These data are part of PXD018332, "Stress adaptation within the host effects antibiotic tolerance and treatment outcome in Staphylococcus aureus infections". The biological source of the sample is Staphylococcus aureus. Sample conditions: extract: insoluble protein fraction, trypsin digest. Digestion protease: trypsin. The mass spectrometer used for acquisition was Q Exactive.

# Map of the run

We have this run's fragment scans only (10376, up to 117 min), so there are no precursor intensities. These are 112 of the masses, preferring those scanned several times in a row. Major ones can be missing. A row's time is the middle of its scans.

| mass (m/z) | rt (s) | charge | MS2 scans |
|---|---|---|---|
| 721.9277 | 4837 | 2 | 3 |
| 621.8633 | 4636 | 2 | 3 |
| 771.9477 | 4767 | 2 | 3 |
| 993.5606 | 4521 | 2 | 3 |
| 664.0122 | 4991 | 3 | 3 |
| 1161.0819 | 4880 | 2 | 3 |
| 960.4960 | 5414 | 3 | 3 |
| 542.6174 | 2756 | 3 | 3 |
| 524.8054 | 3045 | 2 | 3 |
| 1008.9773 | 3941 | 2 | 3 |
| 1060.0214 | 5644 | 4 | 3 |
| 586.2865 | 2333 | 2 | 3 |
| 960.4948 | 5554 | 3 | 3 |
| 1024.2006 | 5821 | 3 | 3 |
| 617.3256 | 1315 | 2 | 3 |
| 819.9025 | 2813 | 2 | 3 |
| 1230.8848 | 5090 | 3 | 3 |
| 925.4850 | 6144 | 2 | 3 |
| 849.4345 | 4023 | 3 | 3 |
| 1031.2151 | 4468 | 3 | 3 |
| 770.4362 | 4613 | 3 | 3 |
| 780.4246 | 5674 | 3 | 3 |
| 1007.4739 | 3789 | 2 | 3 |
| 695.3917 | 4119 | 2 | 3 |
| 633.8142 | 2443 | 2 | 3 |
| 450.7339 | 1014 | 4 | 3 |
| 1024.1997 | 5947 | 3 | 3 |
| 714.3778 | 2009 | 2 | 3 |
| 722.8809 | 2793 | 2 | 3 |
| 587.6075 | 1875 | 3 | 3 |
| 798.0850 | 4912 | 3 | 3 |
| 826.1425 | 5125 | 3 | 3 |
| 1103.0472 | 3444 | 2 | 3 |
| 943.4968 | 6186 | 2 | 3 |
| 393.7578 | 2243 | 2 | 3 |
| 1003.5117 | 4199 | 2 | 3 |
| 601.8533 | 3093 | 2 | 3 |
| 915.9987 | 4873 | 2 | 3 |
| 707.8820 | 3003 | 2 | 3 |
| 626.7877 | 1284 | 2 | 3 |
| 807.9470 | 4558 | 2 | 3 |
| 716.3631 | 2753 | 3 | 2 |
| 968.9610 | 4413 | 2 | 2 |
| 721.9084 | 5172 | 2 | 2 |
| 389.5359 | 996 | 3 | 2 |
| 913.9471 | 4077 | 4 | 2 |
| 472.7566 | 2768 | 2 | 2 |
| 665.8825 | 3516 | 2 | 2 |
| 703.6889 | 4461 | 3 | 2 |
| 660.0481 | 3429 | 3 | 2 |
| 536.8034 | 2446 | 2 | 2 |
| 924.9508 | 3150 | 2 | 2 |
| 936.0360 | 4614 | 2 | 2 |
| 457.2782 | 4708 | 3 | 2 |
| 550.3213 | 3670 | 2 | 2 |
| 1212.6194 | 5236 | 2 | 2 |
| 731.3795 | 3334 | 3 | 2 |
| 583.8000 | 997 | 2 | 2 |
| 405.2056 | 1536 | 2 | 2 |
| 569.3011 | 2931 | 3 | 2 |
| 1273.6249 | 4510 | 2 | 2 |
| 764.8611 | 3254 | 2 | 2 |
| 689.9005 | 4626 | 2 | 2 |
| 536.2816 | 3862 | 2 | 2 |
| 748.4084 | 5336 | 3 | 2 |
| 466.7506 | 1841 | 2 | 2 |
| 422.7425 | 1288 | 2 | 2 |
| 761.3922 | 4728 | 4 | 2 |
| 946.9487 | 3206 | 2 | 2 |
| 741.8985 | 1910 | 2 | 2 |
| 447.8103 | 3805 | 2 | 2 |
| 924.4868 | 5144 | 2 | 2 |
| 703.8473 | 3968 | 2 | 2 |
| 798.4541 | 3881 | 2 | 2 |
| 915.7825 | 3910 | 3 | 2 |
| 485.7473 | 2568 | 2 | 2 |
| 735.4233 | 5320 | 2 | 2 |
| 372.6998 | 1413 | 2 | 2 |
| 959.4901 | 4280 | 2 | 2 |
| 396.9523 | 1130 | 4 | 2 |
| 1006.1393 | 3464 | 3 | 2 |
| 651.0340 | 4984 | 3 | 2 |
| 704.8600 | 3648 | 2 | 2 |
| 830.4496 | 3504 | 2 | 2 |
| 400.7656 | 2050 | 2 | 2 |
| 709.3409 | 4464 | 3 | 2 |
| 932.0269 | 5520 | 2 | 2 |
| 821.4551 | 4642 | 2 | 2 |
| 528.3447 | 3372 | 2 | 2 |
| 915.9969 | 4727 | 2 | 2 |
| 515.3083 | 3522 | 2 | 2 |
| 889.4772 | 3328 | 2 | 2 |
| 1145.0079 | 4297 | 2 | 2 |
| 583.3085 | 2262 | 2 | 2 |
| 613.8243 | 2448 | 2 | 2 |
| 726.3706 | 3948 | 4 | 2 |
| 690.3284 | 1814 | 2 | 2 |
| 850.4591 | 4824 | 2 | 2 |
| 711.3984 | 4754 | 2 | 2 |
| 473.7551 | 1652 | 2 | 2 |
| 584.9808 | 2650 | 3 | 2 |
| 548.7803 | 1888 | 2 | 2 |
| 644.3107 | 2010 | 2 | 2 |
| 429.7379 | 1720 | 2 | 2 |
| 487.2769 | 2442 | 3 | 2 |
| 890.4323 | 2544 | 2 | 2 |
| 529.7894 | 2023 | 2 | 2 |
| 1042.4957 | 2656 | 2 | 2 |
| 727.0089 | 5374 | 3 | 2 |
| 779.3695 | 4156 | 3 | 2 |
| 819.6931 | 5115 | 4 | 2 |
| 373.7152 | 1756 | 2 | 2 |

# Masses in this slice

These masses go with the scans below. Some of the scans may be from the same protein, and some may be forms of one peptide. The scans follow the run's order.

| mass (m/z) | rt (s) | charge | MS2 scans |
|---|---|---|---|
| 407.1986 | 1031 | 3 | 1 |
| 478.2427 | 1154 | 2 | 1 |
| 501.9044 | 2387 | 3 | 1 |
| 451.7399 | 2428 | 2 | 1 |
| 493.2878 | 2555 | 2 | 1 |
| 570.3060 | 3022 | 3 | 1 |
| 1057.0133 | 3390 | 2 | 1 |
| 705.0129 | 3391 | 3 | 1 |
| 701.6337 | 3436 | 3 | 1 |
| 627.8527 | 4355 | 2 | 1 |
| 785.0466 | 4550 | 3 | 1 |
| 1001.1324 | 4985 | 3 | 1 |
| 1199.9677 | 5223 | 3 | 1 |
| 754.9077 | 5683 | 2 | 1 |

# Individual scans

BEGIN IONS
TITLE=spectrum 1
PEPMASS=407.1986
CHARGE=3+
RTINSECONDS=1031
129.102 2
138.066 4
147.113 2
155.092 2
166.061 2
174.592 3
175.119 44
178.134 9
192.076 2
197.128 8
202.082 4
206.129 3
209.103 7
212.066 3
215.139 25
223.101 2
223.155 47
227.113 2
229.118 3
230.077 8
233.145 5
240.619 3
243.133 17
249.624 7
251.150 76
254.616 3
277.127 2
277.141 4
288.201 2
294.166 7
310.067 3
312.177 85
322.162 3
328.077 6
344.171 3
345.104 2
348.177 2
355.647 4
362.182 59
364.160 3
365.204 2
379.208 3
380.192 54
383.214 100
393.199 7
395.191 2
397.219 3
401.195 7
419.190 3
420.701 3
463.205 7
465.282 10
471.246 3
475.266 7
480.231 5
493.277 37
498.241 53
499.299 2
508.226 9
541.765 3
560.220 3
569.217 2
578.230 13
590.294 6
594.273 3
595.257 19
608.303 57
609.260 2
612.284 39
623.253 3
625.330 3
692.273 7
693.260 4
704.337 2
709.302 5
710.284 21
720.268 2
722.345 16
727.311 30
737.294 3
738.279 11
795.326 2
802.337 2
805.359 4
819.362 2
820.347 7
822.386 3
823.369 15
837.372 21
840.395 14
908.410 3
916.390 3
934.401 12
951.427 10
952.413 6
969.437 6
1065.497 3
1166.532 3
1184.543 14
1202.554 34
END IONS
Interpretation: HLEIDNDAHR (prob. 99%)
Fragment annotation:
175.12: y1
312.18: y2
383.21: y3
498.24: y4
249.62: y4(2+)
612.28: y5
727.31: y6
364.16: y6(2+)
840.40: y7
420.70: y7(2+)
969.44: y8
541.77: y9(2+)
251.15: b2
380.19: b3
493.28: b4
608.30: b5
722.35: b6
837.37: b7
419.19: b7(2+)
908.41: b8
294.17: y2-H2O
365.20: y3-H2O
480.23: y4-H2O
240.62: y4-H2O(2+)
594.27: y5-H2O
595.26: y5-NH3
709.30: y6-H2O
710.28: y6-NH3
355.65: y6-NH3(2+)
822.39: y7-H2O
823.37: y7-NH3
951.43: y8-H2O
952.41: y8-NH3
1065.50: y9-NH3
362.18: b3-H2O
475.27: b4-H2O
590.29: b5-H2O
704.34: b6-H2O
819.36: b7-H2O
820.35: b7-NH3
223.16: a2
465.28: a4
401.20: prec-H2O(3+)
202.08: DN-CO internal
209.10: AH internal
215.14: LE-CO internal
229.12: ID internal
230.08: DN internal
243.13: LE internal
345.10: DND internal
471.25: LEID internal

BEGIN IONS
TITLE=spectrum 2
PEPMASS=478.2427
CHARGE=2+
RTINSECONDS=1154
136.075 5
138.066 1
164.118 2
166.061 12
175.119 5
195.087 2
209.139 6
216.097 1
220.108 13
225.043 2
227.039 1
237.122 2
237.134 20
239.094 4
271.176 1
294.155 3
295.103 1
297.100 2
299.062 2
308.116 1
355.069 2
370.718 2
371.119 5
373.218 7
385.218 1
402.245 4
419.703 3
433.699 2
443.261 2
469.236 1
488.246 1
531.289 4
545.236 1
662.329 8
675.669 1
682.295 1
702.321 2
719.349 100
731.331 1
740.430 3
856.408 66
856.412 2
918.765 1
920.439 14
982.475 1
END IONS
Interpretation: VHGMENLR (prob. 99%)
Fragment annotation:
175.12: y1
402.25: y3
531.29: y4
662.33: y5
719.35: y6
856.41: y7
237.13: b2
294.16: b3
271.18: y2-NH3
385.22: y3-NH3
702.32: y6-NH3
419.70: y7-H2O(2+)
209.14: a2
469.24: prec-H2O(2+)
195.09: HG internal

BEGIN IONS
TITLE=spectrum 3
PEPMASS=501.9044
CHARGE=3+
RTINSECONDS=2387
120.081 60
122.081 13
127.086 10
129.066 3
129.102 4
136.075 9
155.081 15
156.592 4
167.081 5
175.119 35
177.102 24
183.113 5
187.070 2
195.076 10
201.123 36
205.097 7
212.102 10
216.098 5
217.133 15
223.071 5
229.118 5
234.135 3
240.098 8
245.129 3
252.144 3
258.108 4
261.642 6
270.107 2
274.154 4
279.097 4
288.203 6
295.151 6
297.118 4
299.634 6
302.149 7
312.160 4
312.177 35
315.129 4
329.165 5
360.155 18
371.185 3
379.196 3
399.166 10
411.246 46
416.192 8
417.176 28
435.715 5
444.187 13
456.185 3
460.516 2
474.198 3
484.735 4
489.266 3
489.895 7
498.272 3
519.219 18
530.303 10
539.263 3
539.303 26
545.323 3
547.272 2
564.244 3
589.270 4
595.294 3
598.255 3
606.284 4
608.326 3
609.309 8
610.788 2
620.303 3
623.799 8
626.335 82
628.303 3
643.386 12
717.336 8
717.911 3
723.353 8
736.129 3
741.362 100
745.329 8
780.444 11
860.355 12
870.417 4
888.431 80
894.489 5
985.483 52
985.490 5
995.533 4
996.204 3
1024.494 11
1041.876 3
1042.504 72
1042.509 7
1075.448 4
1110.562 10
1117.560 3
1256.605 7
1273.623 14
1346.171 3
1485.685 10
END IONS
Interpretation: QEGFGPFDSQVHR (prob. 99%)
Fragment annotation:
175.12: y1
312.18: y2
156.59: y2(2+)
411.25: y3
539.30: y4
626.34: y5
741.36: y6
371.19: y6(2+)
888.43: y7
985.48: y8
1042.50: y9
595.29: y10(2+)
623.80: y11(2+)
258.11: b2
315.13: b3
519.22: b5
295.15: y2-NH3
261.64: y4-NH3(2+)
608.33: y5-H2O
609.31: y5-NH3
723.35: y6-H2O
870.42: y7-H2O
435.72: y7-H2O(2+)
484.74: y8-NH3(2+)
1024.49: y9-H2O
240.10: b2-H2O
297.12: b3-H2O
444.19: b4-H2O
598.26: b6-H2O
745.33: b7-H2O
860.36: b8-H2O
1075.45: b10-H2O
127.09: GP-CO internal
155.08: GP internal
177.10: GF-CO internal
187.07: EG internal
205.10: GF internal
216.10: SQ internal
217.13: PF-CO internal
245.13: PF internal
302.15: FGP internal
360.16: PFD internal
417.18: GPFD internal
120.08: imm F

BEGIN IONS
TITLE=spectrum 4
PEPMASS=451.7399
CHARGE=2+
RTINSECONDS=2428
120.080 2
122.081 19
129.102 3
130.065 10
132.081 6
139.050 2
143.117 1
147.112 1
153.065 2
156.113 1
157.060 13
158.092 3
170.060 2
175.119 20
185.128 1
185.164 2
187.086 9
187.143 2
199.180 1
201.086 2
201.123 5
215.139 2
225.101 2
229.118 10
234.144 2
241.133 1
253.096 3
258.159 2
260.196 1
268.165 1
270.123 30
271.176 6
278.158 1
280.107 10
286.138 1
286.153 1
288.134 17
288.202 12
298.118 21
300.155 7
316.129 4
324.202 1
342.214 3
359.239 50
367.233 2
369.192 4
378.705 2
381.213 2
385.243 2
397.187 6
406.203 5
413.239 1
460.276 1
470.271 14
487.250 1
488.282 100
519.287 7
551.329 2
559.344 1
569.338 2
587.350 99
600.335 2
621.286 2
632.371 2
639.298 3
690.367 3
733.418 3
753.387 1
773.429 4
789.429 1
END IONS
Interpretation: EWVEAIR (prob. 99%)
Fragment annotation:
175.12: y1
288.20: y2
359.24: y3
488.28: y4
587.35: y5
773.43: y6
316.13: b2
158.09: y1-NH3
271.18: y2-NH3
342.21: y3-NH3
470.27: y4-H2O
569.34: y5-H2O
378.71: y6-NH3(2+)
298.12: b2-H2O
397.19: b3-H2O
288.13: a2
185.13: AI internal
201.09: EA internal
201.12: VE-CO internal
229.12: VE internal
258.16: WV-CO internal
286.15: WV internal
300.16: VEA internal
413.24: VEAI internal
Apparently also in the isolation window: GLTLIGSSR (2+, m/z 452.27): b4 385.24, y4 406.20, y5 519.29, y6 632.37, y7 733.42

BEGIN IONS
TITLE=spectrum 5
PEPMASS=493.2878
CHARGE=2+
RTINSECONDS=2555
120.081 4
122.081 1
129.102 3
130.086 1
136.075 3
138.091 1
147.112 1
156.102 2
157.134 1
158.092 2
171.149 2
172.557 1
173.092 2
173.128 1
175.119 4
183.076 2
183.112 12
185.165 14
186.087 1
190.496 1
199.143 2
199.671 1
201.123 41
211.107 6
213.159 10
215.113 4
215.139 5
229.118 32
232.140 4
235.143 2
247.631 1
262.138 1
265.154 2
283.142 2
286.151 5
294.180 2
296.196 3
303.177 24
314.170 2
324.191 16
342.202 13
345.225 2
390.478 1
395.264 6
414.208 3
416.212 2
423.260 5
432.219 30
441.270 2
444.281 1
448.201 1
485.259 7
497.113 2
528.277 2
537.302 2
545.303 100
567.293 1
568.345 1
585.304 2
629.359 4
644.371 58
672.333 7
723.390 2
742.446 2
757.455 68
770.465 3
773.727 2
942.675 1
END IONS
Interpretation: EVLVLEAGR (prob. 99%)
Fragment annotation:
175.12: y1
232.14: y2
303.18: y3
432.22: y4
545.30: y5
644.37: y6
757.46: y7
229.12: b2
342.20: b3
441.27: b4
158.09: y1-NH3
215.11: y2-NH3
286.15: y3-NH3
414.21: y4-H2O
528.28: y5-NH3
211.11: b2-H2O
324.19: b3-H2O
423.26: b4-H2O
201.12: a2
185.17: VL-CO internal
213.16: VL internal
314.17: LEA internal

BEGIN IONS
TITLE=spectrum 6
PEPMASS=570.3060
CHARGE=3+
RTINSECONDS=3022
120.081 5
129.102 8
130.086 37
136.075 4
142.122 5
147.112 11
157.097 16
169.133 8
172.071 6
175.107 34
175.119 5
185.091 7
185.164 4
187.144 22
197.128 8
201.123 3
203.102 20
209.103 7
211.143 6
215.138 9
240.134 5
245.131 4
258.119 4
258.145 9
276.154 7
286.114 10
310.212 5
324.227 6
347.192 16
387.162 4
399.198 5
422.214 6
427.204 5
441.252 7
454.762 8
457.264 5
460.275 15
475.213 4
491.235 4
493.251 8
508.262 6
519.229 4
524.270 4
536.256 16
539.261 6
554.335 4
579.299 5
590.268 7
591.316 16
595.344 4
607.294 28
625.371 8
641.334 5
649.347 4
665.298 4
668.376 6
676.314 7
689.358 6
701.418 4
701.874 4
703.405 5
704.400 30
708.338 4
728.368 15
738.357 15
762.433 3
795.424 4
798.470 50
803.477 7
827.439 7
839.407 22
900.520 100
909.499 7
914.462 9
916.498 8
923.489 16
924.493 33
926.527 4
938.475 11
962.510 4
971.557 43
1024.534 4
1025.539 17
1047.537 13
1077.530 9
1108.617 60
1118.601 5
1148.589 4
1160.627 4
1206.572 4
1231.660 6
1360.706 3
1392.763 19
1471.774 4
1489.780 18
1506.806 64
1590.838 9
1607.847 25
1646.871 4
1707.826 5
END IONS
Interpretation: TTNGNIHAPVLMLAEK (prob. 99%)
Fragment annotation:
147.11: y1
276.15: y2
347.19: y3
460.28: y4
591.32: y5
704.40: y6
900.52: y8
971.56: y9
1108.62: y10
668.38: y12(2+)
1392.76: y13
1506.81: y14
1607.85: y15
203.10: b2
738.36: b7
1118.60: b11
129.10: y1-H2O
130.09: y1-NH3
258.15: y2-H2O
1489.78: y14-NH3
1590.84: y15-NH3
795.42: y15-H2O(2+)
185.09: b2-H2O
175.11: a2
169.13: PV-CO internal
172.07: NG internal
197.13: PV internal
209.10: HA internal
245.13: LM internal
286.11: NGN internal
310.21: PVL internal
387.16: TNGN internal
399.20: NGNI internal
422.21: GNIH internal
441.25: PVLM internal
554.34: PVLML internal
625.37: PVLMLA internal

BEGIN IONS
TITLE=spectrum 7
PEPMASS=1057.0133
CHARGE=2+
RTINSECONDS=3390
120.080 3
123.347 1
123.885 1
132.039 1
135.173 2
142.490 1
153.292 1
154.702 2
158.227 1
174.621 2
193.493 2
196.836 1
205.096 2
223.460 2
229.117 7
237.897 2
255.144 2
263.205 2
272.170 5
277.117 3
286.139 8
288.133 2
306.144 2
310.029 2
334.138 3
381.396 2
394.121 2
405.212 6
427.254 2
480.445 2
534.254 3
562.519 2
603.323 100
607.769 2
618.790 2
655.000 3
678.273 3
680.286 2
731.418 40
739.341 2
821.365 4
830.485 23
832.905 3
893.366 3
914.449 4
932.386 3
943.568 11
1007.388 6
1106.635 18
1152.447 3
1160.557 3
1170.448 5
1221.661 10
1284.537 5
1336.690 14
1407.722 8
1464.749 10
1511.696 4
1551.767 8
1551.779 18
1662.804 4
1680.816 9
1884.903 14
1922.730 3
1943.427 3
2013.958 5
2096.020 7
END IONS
Interpretation: VEGFESGADDYIVKPFSPR (prob. 99%)
Fragment annotation:
272.17: y2
603.32: y5
731.42: y6
830.49: y7
943.57: y8
1106.64: y9
1221.66: y10
1336.69: y11
1407.72: y12
1464.75: y13
1551.78: y14
1680.82: y15
914.45: y16(2+)
1884.90: y17
2013.96: y18
229.12: b2
286.14: b3
1007.39: b10
1170.45: b11
255.14: y2-NH3
1662.80: y15-H2O
1152.45: b11-H2O
205.10: GF internal
277.12: FE internal
334.14: EGF internal
394.12: DDY internal
120.08: imm F

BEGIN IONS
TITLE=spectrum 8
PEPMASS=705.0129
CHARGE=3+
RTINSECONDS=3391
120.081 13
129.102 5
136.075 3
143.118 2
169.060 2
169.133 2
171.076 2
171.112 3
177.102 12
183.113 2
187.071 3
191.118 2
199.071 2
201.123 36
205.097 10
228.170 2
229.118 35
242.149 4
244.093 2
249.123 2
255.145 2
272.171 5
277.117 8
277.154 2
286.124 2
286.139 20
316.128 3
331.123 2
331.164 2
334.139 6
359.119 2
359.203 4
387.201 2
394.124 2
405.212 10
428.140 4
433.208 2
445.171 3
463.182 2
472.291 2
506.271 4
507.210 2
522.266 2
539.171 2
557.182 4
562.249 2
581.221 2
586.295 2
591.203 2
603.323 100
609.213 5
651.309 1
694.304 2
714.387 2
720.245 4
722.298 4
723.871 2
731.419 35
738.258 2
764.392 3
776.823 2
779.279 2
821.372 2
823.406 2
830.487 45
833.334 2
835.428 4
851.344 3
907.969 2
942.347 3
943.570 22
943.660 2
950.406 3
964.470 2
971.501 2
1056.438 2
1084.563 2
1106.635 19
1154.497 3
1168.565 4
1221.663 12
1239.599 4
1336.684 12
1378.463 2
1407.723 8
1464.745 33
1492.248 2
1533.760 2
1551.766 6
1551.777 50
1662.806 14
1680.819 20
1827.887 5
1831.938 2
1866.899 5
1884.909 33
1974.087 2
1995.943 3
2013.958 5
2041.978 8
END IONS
Same neutral mass as scan 7, in a different charge state and at about the same time. Shared peaks include scan 7's y10, y11, y12, y13, y14, y15, y17 and y18.
Interpretation: VEGFESGADDYIVKPFSPR (prob. 99%)
Fragment annotation:
272.17: y2
359.20: y3
506.27: y4
603.32: y5
731.42: y6
830.49: y7
943.57: y8
472.29: y8(2+)
1106.64: y9
1221.66: y10
1336.68: y11
1407.72: y12
1464.75: y13
1551.78: y14
1680.82: y15
1827.89: y16
1884.91: y17
2013.96: y18
229.12: b2
286.14: b3
433.21: b4
562.25: b5
255.15: y2-NH3
586.30: y5-NH3
714.39: y6-NH3
723.87: y13-H2O(2+)
1533.76: y14-H2O
1662.81: y15-H2O
1866.90: y17-H2O
1995.94: y18-H2O
201.12: a2
405.21: a4
169.06: EG-H2O internal
177.10: GF-CO internal
187.07: EG internal
205.10: GF internal
228.17: VK internal
244.09: GAD internal
249.12: FE-CO internal
277.12: FE internal
277.15: YI internal
316.13: EGF-H2O internal
331.12: SGAD internal
334.14: EGF internal
359.12: GADD internal
394.12: DDY internal
463.18: EGFE internal
507.21: DDYI internal
120.08: imm F
136.08: imm Y

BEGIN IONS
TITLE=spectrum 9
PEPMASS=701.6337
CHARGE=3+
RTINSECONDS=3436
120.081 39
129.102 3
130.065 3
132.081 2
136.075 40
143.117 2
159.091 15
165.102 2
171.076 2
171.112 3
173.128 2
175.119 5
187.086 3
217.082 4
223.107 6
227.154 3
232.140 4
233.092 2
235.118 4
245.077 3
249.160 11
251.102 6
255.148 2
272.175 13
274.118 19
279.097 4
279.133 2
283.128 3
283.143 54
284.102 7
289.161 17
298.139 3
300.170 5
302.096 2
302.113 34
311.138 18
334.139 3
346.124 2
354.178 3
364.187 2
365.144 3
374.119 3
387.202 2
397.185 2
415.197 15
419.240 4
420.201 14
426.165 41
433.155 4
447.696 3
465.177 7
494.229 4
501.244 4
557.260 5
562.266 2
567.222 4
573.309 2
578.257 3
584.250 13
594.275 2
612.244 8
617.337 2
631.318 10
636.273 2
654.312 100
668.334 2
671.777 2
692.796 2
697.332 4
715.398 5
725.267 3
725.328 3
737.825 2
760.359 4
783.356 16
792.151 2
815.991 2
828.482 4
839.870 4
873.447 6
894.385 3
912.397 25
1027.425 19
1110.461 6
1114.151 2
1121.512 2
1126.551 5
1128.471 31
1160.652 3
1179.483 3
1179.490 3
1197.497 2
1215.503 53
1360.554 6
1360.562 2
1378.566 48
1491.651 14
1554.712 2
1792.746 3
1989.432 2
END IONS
Interpretation: FYDWIYSTDEEPHMGGR (prob. 99%)
Fragment annotation:
175.12: y1
232.14: y2
289.16: y3
420.20: y4
557.26: y5
279.13: y5(2+)
654.31: y6
783.36: y7
912.40: y8
1027.43: y9
1128.47: y10
1215.50: y11
1378.57: y12
1491.65: y13
1792.75: y15
311.14: b2
426.17: b3
612.24: b4
725.33: b5
894.39: y8-H2O
447.70: y8-H2O(2+)
1110.46: y10-H2O
1197.50: y11-H2O
1360.56: y12-H2O
283.14: a2
584.25: a4
697.33: a5
217.08: TD internal
223.11: YS-CO internal
233.09: YS-H2O internal
235.12: PH internal
245.08: DE internal
251.10: YS internal
272.18: WI-CO internal
274.12: DW-CO internal
279.10: YD internal
300.17: WI internal
302.11: DW internal
346.12: TDE internal
364.19: IYS internal
374.12: DEE internal
415.20: DWI internal
433.16: STDE internal
465.18: YDW internal
578.26: YDWI internal
120.08: imm F
136.08: imm Y
159.09: imm W

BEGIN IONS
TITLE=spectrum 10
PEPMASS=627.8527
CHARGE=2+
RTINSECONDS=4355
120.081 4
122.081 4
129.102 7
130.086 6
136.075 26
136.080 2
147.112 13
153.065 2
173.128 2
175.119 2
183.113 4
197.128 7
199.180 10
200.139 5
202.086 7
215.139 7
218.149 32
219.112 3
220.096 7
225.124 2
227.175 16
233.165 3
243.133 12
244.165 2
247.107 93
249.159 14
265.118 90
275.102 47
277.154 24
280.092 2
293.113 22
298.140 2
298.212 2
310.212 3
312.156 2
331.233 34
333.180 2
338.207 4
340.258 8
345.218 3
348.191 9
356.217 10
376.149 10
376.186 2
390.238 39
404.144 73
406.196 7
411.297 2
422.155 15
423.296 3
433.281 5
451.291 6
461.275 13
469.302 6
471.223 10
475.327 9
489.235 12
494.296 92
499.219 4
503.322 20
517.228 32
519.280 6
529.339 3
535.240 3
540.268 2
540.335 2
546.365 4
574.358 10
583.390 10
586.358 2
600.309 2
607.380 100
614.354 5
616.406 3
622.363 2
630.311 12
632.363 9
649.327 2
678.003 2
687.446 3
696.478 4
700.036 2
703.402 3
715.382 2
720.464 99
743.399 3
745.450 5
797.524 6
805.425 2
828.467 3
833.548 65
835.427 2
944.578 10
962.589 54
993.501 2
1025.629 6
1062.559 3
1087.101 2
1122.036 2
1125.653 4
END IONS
Interpretation: EYELLIYLAK (prob. 99%)
Fragment annotation:
147.11: y1
218.15: y2
331.23: y3
494.30: y4
607.38: y5
720.46: y6
833.55: y7
962.59: y8
1125.65: y9
293.11: b2
422.16: b3
535.24: b4
129.10: y1-H2O
130.09: y1-NH3
200.14: y2-H2O
944.58: y8-H2O
275.10: b2-H2O
404.14: b3-H2O
517.23: b4-H2O
630.31: b5-H2O
743.40: b6-H2O
265.12: a2
199.18: LL-CO internal
215.14: EL-CO internal
225.12: EL-H2O internal
227.18: LL internal
243.13: EL internal
249.16: IY-CO internal
277.15: IY internal
338.21: ELL-H2O internal
340.26: LLI internal
348.19: YLA internal
356.22: ELL internal
390.24: LIY internal
406.20: YEL internal
461.28: IYLA internal
469.30: ELLI internal
503.32: LLIY internal
519.28: YELL internal
136.08: imm Y

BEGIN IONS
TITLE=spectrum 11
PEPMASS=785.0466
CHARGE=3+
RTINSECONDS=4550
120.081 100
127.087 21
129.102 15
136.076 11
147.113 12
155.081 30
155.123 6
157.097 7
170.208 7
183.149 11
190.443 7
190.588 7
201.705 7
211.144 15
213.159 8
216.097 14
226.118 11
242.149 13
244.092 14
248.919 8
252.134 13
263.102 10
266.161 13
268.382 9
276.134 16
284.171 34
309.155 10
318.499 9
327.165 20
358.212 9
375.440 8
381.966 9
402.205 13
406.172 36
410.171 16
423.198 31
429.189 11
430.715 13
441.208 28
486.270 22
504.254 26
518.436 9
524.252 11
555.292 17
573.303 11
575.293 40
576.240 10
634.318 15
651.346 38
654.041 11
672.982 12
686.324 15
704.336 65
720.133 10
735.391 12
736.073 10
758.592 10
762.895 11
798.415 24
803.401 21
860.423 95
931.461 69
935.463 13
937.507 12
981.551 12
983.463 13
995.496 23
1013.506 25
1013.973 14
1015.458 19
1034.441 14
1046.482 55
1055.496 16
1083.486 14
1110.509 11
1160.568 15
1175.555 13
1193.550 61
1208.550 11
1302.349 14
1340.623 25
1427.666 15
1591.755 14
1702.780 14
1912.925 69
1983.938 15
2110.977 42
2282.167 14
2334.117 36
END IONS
Interpretation: GPATNPLFQSFFDAGVEAGYHK (prob. 98%)
Fragment annotation:
147.11: y1
284.17: y2
504.25: y4
575.29: y5
704.34: y6
803.40: y7
402.21: y7(2+)
860.42: y8
430.72: y8(2+)
931.46: y9
1046.48: y10
1193.55: y11
1340.62: y12
1427.67: y13
1702.78: y15
1912.93: y17
1013.97: y18(2+)
155.08: b2
226.12: b3
327.17: b4
441.21: b5
651.35: b7
798.42: b8
1013.51: b10
1160.57: b11
129.10: y1-H2O
266.16: y2-H2O
686.32: y6-H2O
1175.56: y11-H2O
2110.98: y19-NH3
1055.50: y19-H2O(2+)
309.16: b4-H2O
423.20: b5-H2O
634.32: b7-NH3
995.50: b10-H2O
127.09: a2
157.10: GV internal
183.15: PL-CO internal
211.14: PL internal
216.10: TN internal
244.09: DAG internal
263.10: FD internal
276.13: FQ internal
358.21: PLF internal
410.17: FFD internal
429.19: AGYH internal
486.27: PLFQ internal
573.30: PLFQS internal
120.08: imm F
136.08: imm Y

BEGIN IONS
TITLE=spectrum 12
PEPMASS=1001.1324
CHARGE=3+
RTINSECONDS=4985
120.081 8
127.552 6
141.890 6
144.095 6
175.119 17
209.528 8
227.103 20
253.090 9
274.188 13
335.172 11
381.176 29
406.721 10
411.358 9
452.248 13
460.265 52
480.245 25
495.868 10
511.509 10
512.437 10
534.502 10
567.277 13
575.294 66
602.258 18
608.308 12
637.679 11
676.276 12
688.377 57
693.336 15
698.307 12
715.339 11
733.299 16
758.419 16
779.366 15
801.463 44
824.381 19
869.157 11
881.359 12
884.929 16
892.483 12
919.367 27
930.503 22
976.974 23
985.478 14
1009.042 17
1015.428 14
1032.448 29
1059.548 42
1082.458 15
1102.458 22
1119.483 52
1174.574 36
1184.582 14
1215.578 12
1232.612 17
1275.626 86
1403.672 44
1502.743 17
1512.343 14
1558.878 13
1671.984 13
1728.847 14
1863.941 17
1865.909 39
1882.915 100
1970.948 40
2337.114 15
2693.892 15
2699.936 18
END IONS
Interpretation: AMDPFNGGEISPGPEVQTDEEILDWVR (prob. 99%)
Fragment annotation:
175.12: y1
274.19: y2
460.27: y3
575.29: y4
688.38: y5
801.46: y6
930.50: y7
1059.55: y8
1174.57: y9
1275.63: y10
1403.67: y11
1502.74: y12
1728.85: y14
1882.92: y16
985.48: y17(2+)
676.28: b6
733.30: b7
919.37: b9
1032.45: b10
1119.48: b11
693.34: y11-H2O(2+)
884.93: y15-NH3(2+)
1865.91: y16-NH3
976.97: y17-NH3(2+)
1015.43: b10-NH3
1102.46: b11-NH3
227.10: PE internal
381.18: PGPE internal
480.25: PGPEV internal
602.26: PFNGGE internal
608.31: PGPEVQ internal
120.08: imm F

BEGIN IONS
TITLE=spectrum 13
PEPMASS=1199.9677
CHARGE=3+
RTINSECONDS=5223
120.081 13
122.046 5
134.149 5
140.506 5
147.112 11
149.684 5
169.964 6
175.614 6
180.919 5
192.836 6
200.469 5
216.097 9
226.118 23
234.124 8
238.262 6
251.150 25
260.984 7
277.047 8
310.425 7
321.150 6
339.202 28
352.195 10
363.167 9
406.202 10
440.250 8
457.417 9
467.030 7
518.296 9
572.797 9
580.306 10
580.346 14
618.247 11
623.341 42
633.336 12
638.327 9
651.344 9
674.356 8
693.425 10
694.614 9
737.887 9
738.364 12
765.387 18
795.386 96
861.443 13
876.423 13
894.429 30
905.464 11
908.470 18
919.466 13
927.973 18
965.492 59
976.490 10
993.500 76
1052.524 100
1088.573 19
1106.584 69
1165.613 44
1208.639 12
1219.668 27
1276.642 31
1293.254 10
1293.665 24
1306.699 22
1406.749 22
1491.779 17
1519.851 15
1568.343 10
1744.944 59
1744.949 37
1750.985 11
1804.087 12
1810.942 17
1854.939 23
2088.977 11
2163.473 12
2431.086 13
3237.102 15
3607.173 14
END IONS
Interpretation: LHTIDANEVILSGGAFNTPQLLQLSGIGDSEFLK (prob. 99%)
Fragment annotation:
147.11: y1
623.34: y5
738.36: y6
795.39: y7
908.47: y8
965.49: y9
1052.52: y10
1165.61: y11
1293.67: y12
1406.75: y13
1744.95: y16
251.15: b2
352.20: b3
580.31: b5
651.34: b6
765.39: b7
894.43: b8
993.50: b9
1106.58: b10
1219.67: b11
1306.70: b12
1491.78: b15
518.30: y4-H2O
1276.64: y12-NH3
638.33: y12-H2O(2+)
633.34: b6-H2O
876.42: b8-H2O
1088.57: b10-H2O
216.10: NT internal
226.12: PQ internal
339.20: PQL internal
363.17: FNT internal
440.25: TPQL internal
580.35: PQLLQ internal
693.43: PQLLQL internal
120.08: imm F

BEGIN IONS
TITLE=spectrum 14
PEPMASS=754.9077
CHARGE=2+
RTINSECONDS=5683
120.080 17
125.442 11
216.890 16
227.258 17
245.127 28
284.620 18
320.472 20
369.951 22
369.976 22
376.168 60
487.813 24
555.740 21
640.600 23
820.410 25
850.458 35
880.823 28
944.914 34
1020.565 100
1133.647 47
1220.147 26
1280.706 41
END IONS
Interpretation: MPFIGLQWIFTR (prob. 90%)
Fragment annotation:
850.46: y6
1020.57: y8
1133.65: y9
1280.71: y10
376.17: b3
245.13: PF internal
120.08: imm F

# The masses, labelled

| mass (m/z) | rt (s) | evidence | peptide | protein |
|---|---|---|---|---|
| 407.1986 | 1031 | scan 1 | HLEIDNDAHR | srrA |
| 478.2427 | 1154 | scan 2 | VHGMENLR | betA |
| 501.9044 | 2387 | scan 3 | QEGFGPFDSQVHR | betA |
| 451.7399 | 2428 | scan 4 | EWVEAIR | betA |
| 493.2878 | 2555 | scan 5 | EVLVLEAGR | betA |
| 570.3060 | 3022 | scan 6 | TTNGNIHAPVLMLAEK | betA |
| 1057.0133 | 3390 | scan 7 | VEGFESGADDYIVKPFSPR | srrA |
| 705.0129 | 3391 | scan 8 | VEGFESGADDYIVKPFSPR | srrA |
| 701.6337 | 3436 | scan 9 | FYDWIYSTDEEPHMGGR | betA |
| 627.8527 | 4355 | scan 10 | EYELLIYLAK | srrA |
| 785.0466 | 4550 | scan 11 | GPATNPLFQSFFDAGVEAGYHK | betA |
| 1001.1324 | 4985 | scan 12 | AMDPFNGGEISPGPEVQTDEEILDWVR | betA |
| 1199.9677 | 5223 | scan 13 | LHTIDANEVILSGGAFNTPQLLQLSGIGDSEFLK | betA |
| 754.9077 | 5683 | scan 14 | MPFIGLQWIFTR | betA |

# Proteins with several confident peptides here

- Scans 1, 7, 8 and 10: 3 peptides of Transcriptional regulatory protein SrrA (srrA, Q9L524). These scans cover residues 89-107, 140-149 and 163-172 of its 241 residues.
- Scans 2, 3, 4, 5, 6, 9, 11, 12, 13 and 14: 10 peptides of Oxygen-dependent choline dehydrogenase (betA, P60336). These scans cover residues 33-41, 64-80, 157-178, 187-199, 248-281, 325-336, 425-431, 441-467, 499-506 and 516-531 of its 569 residues.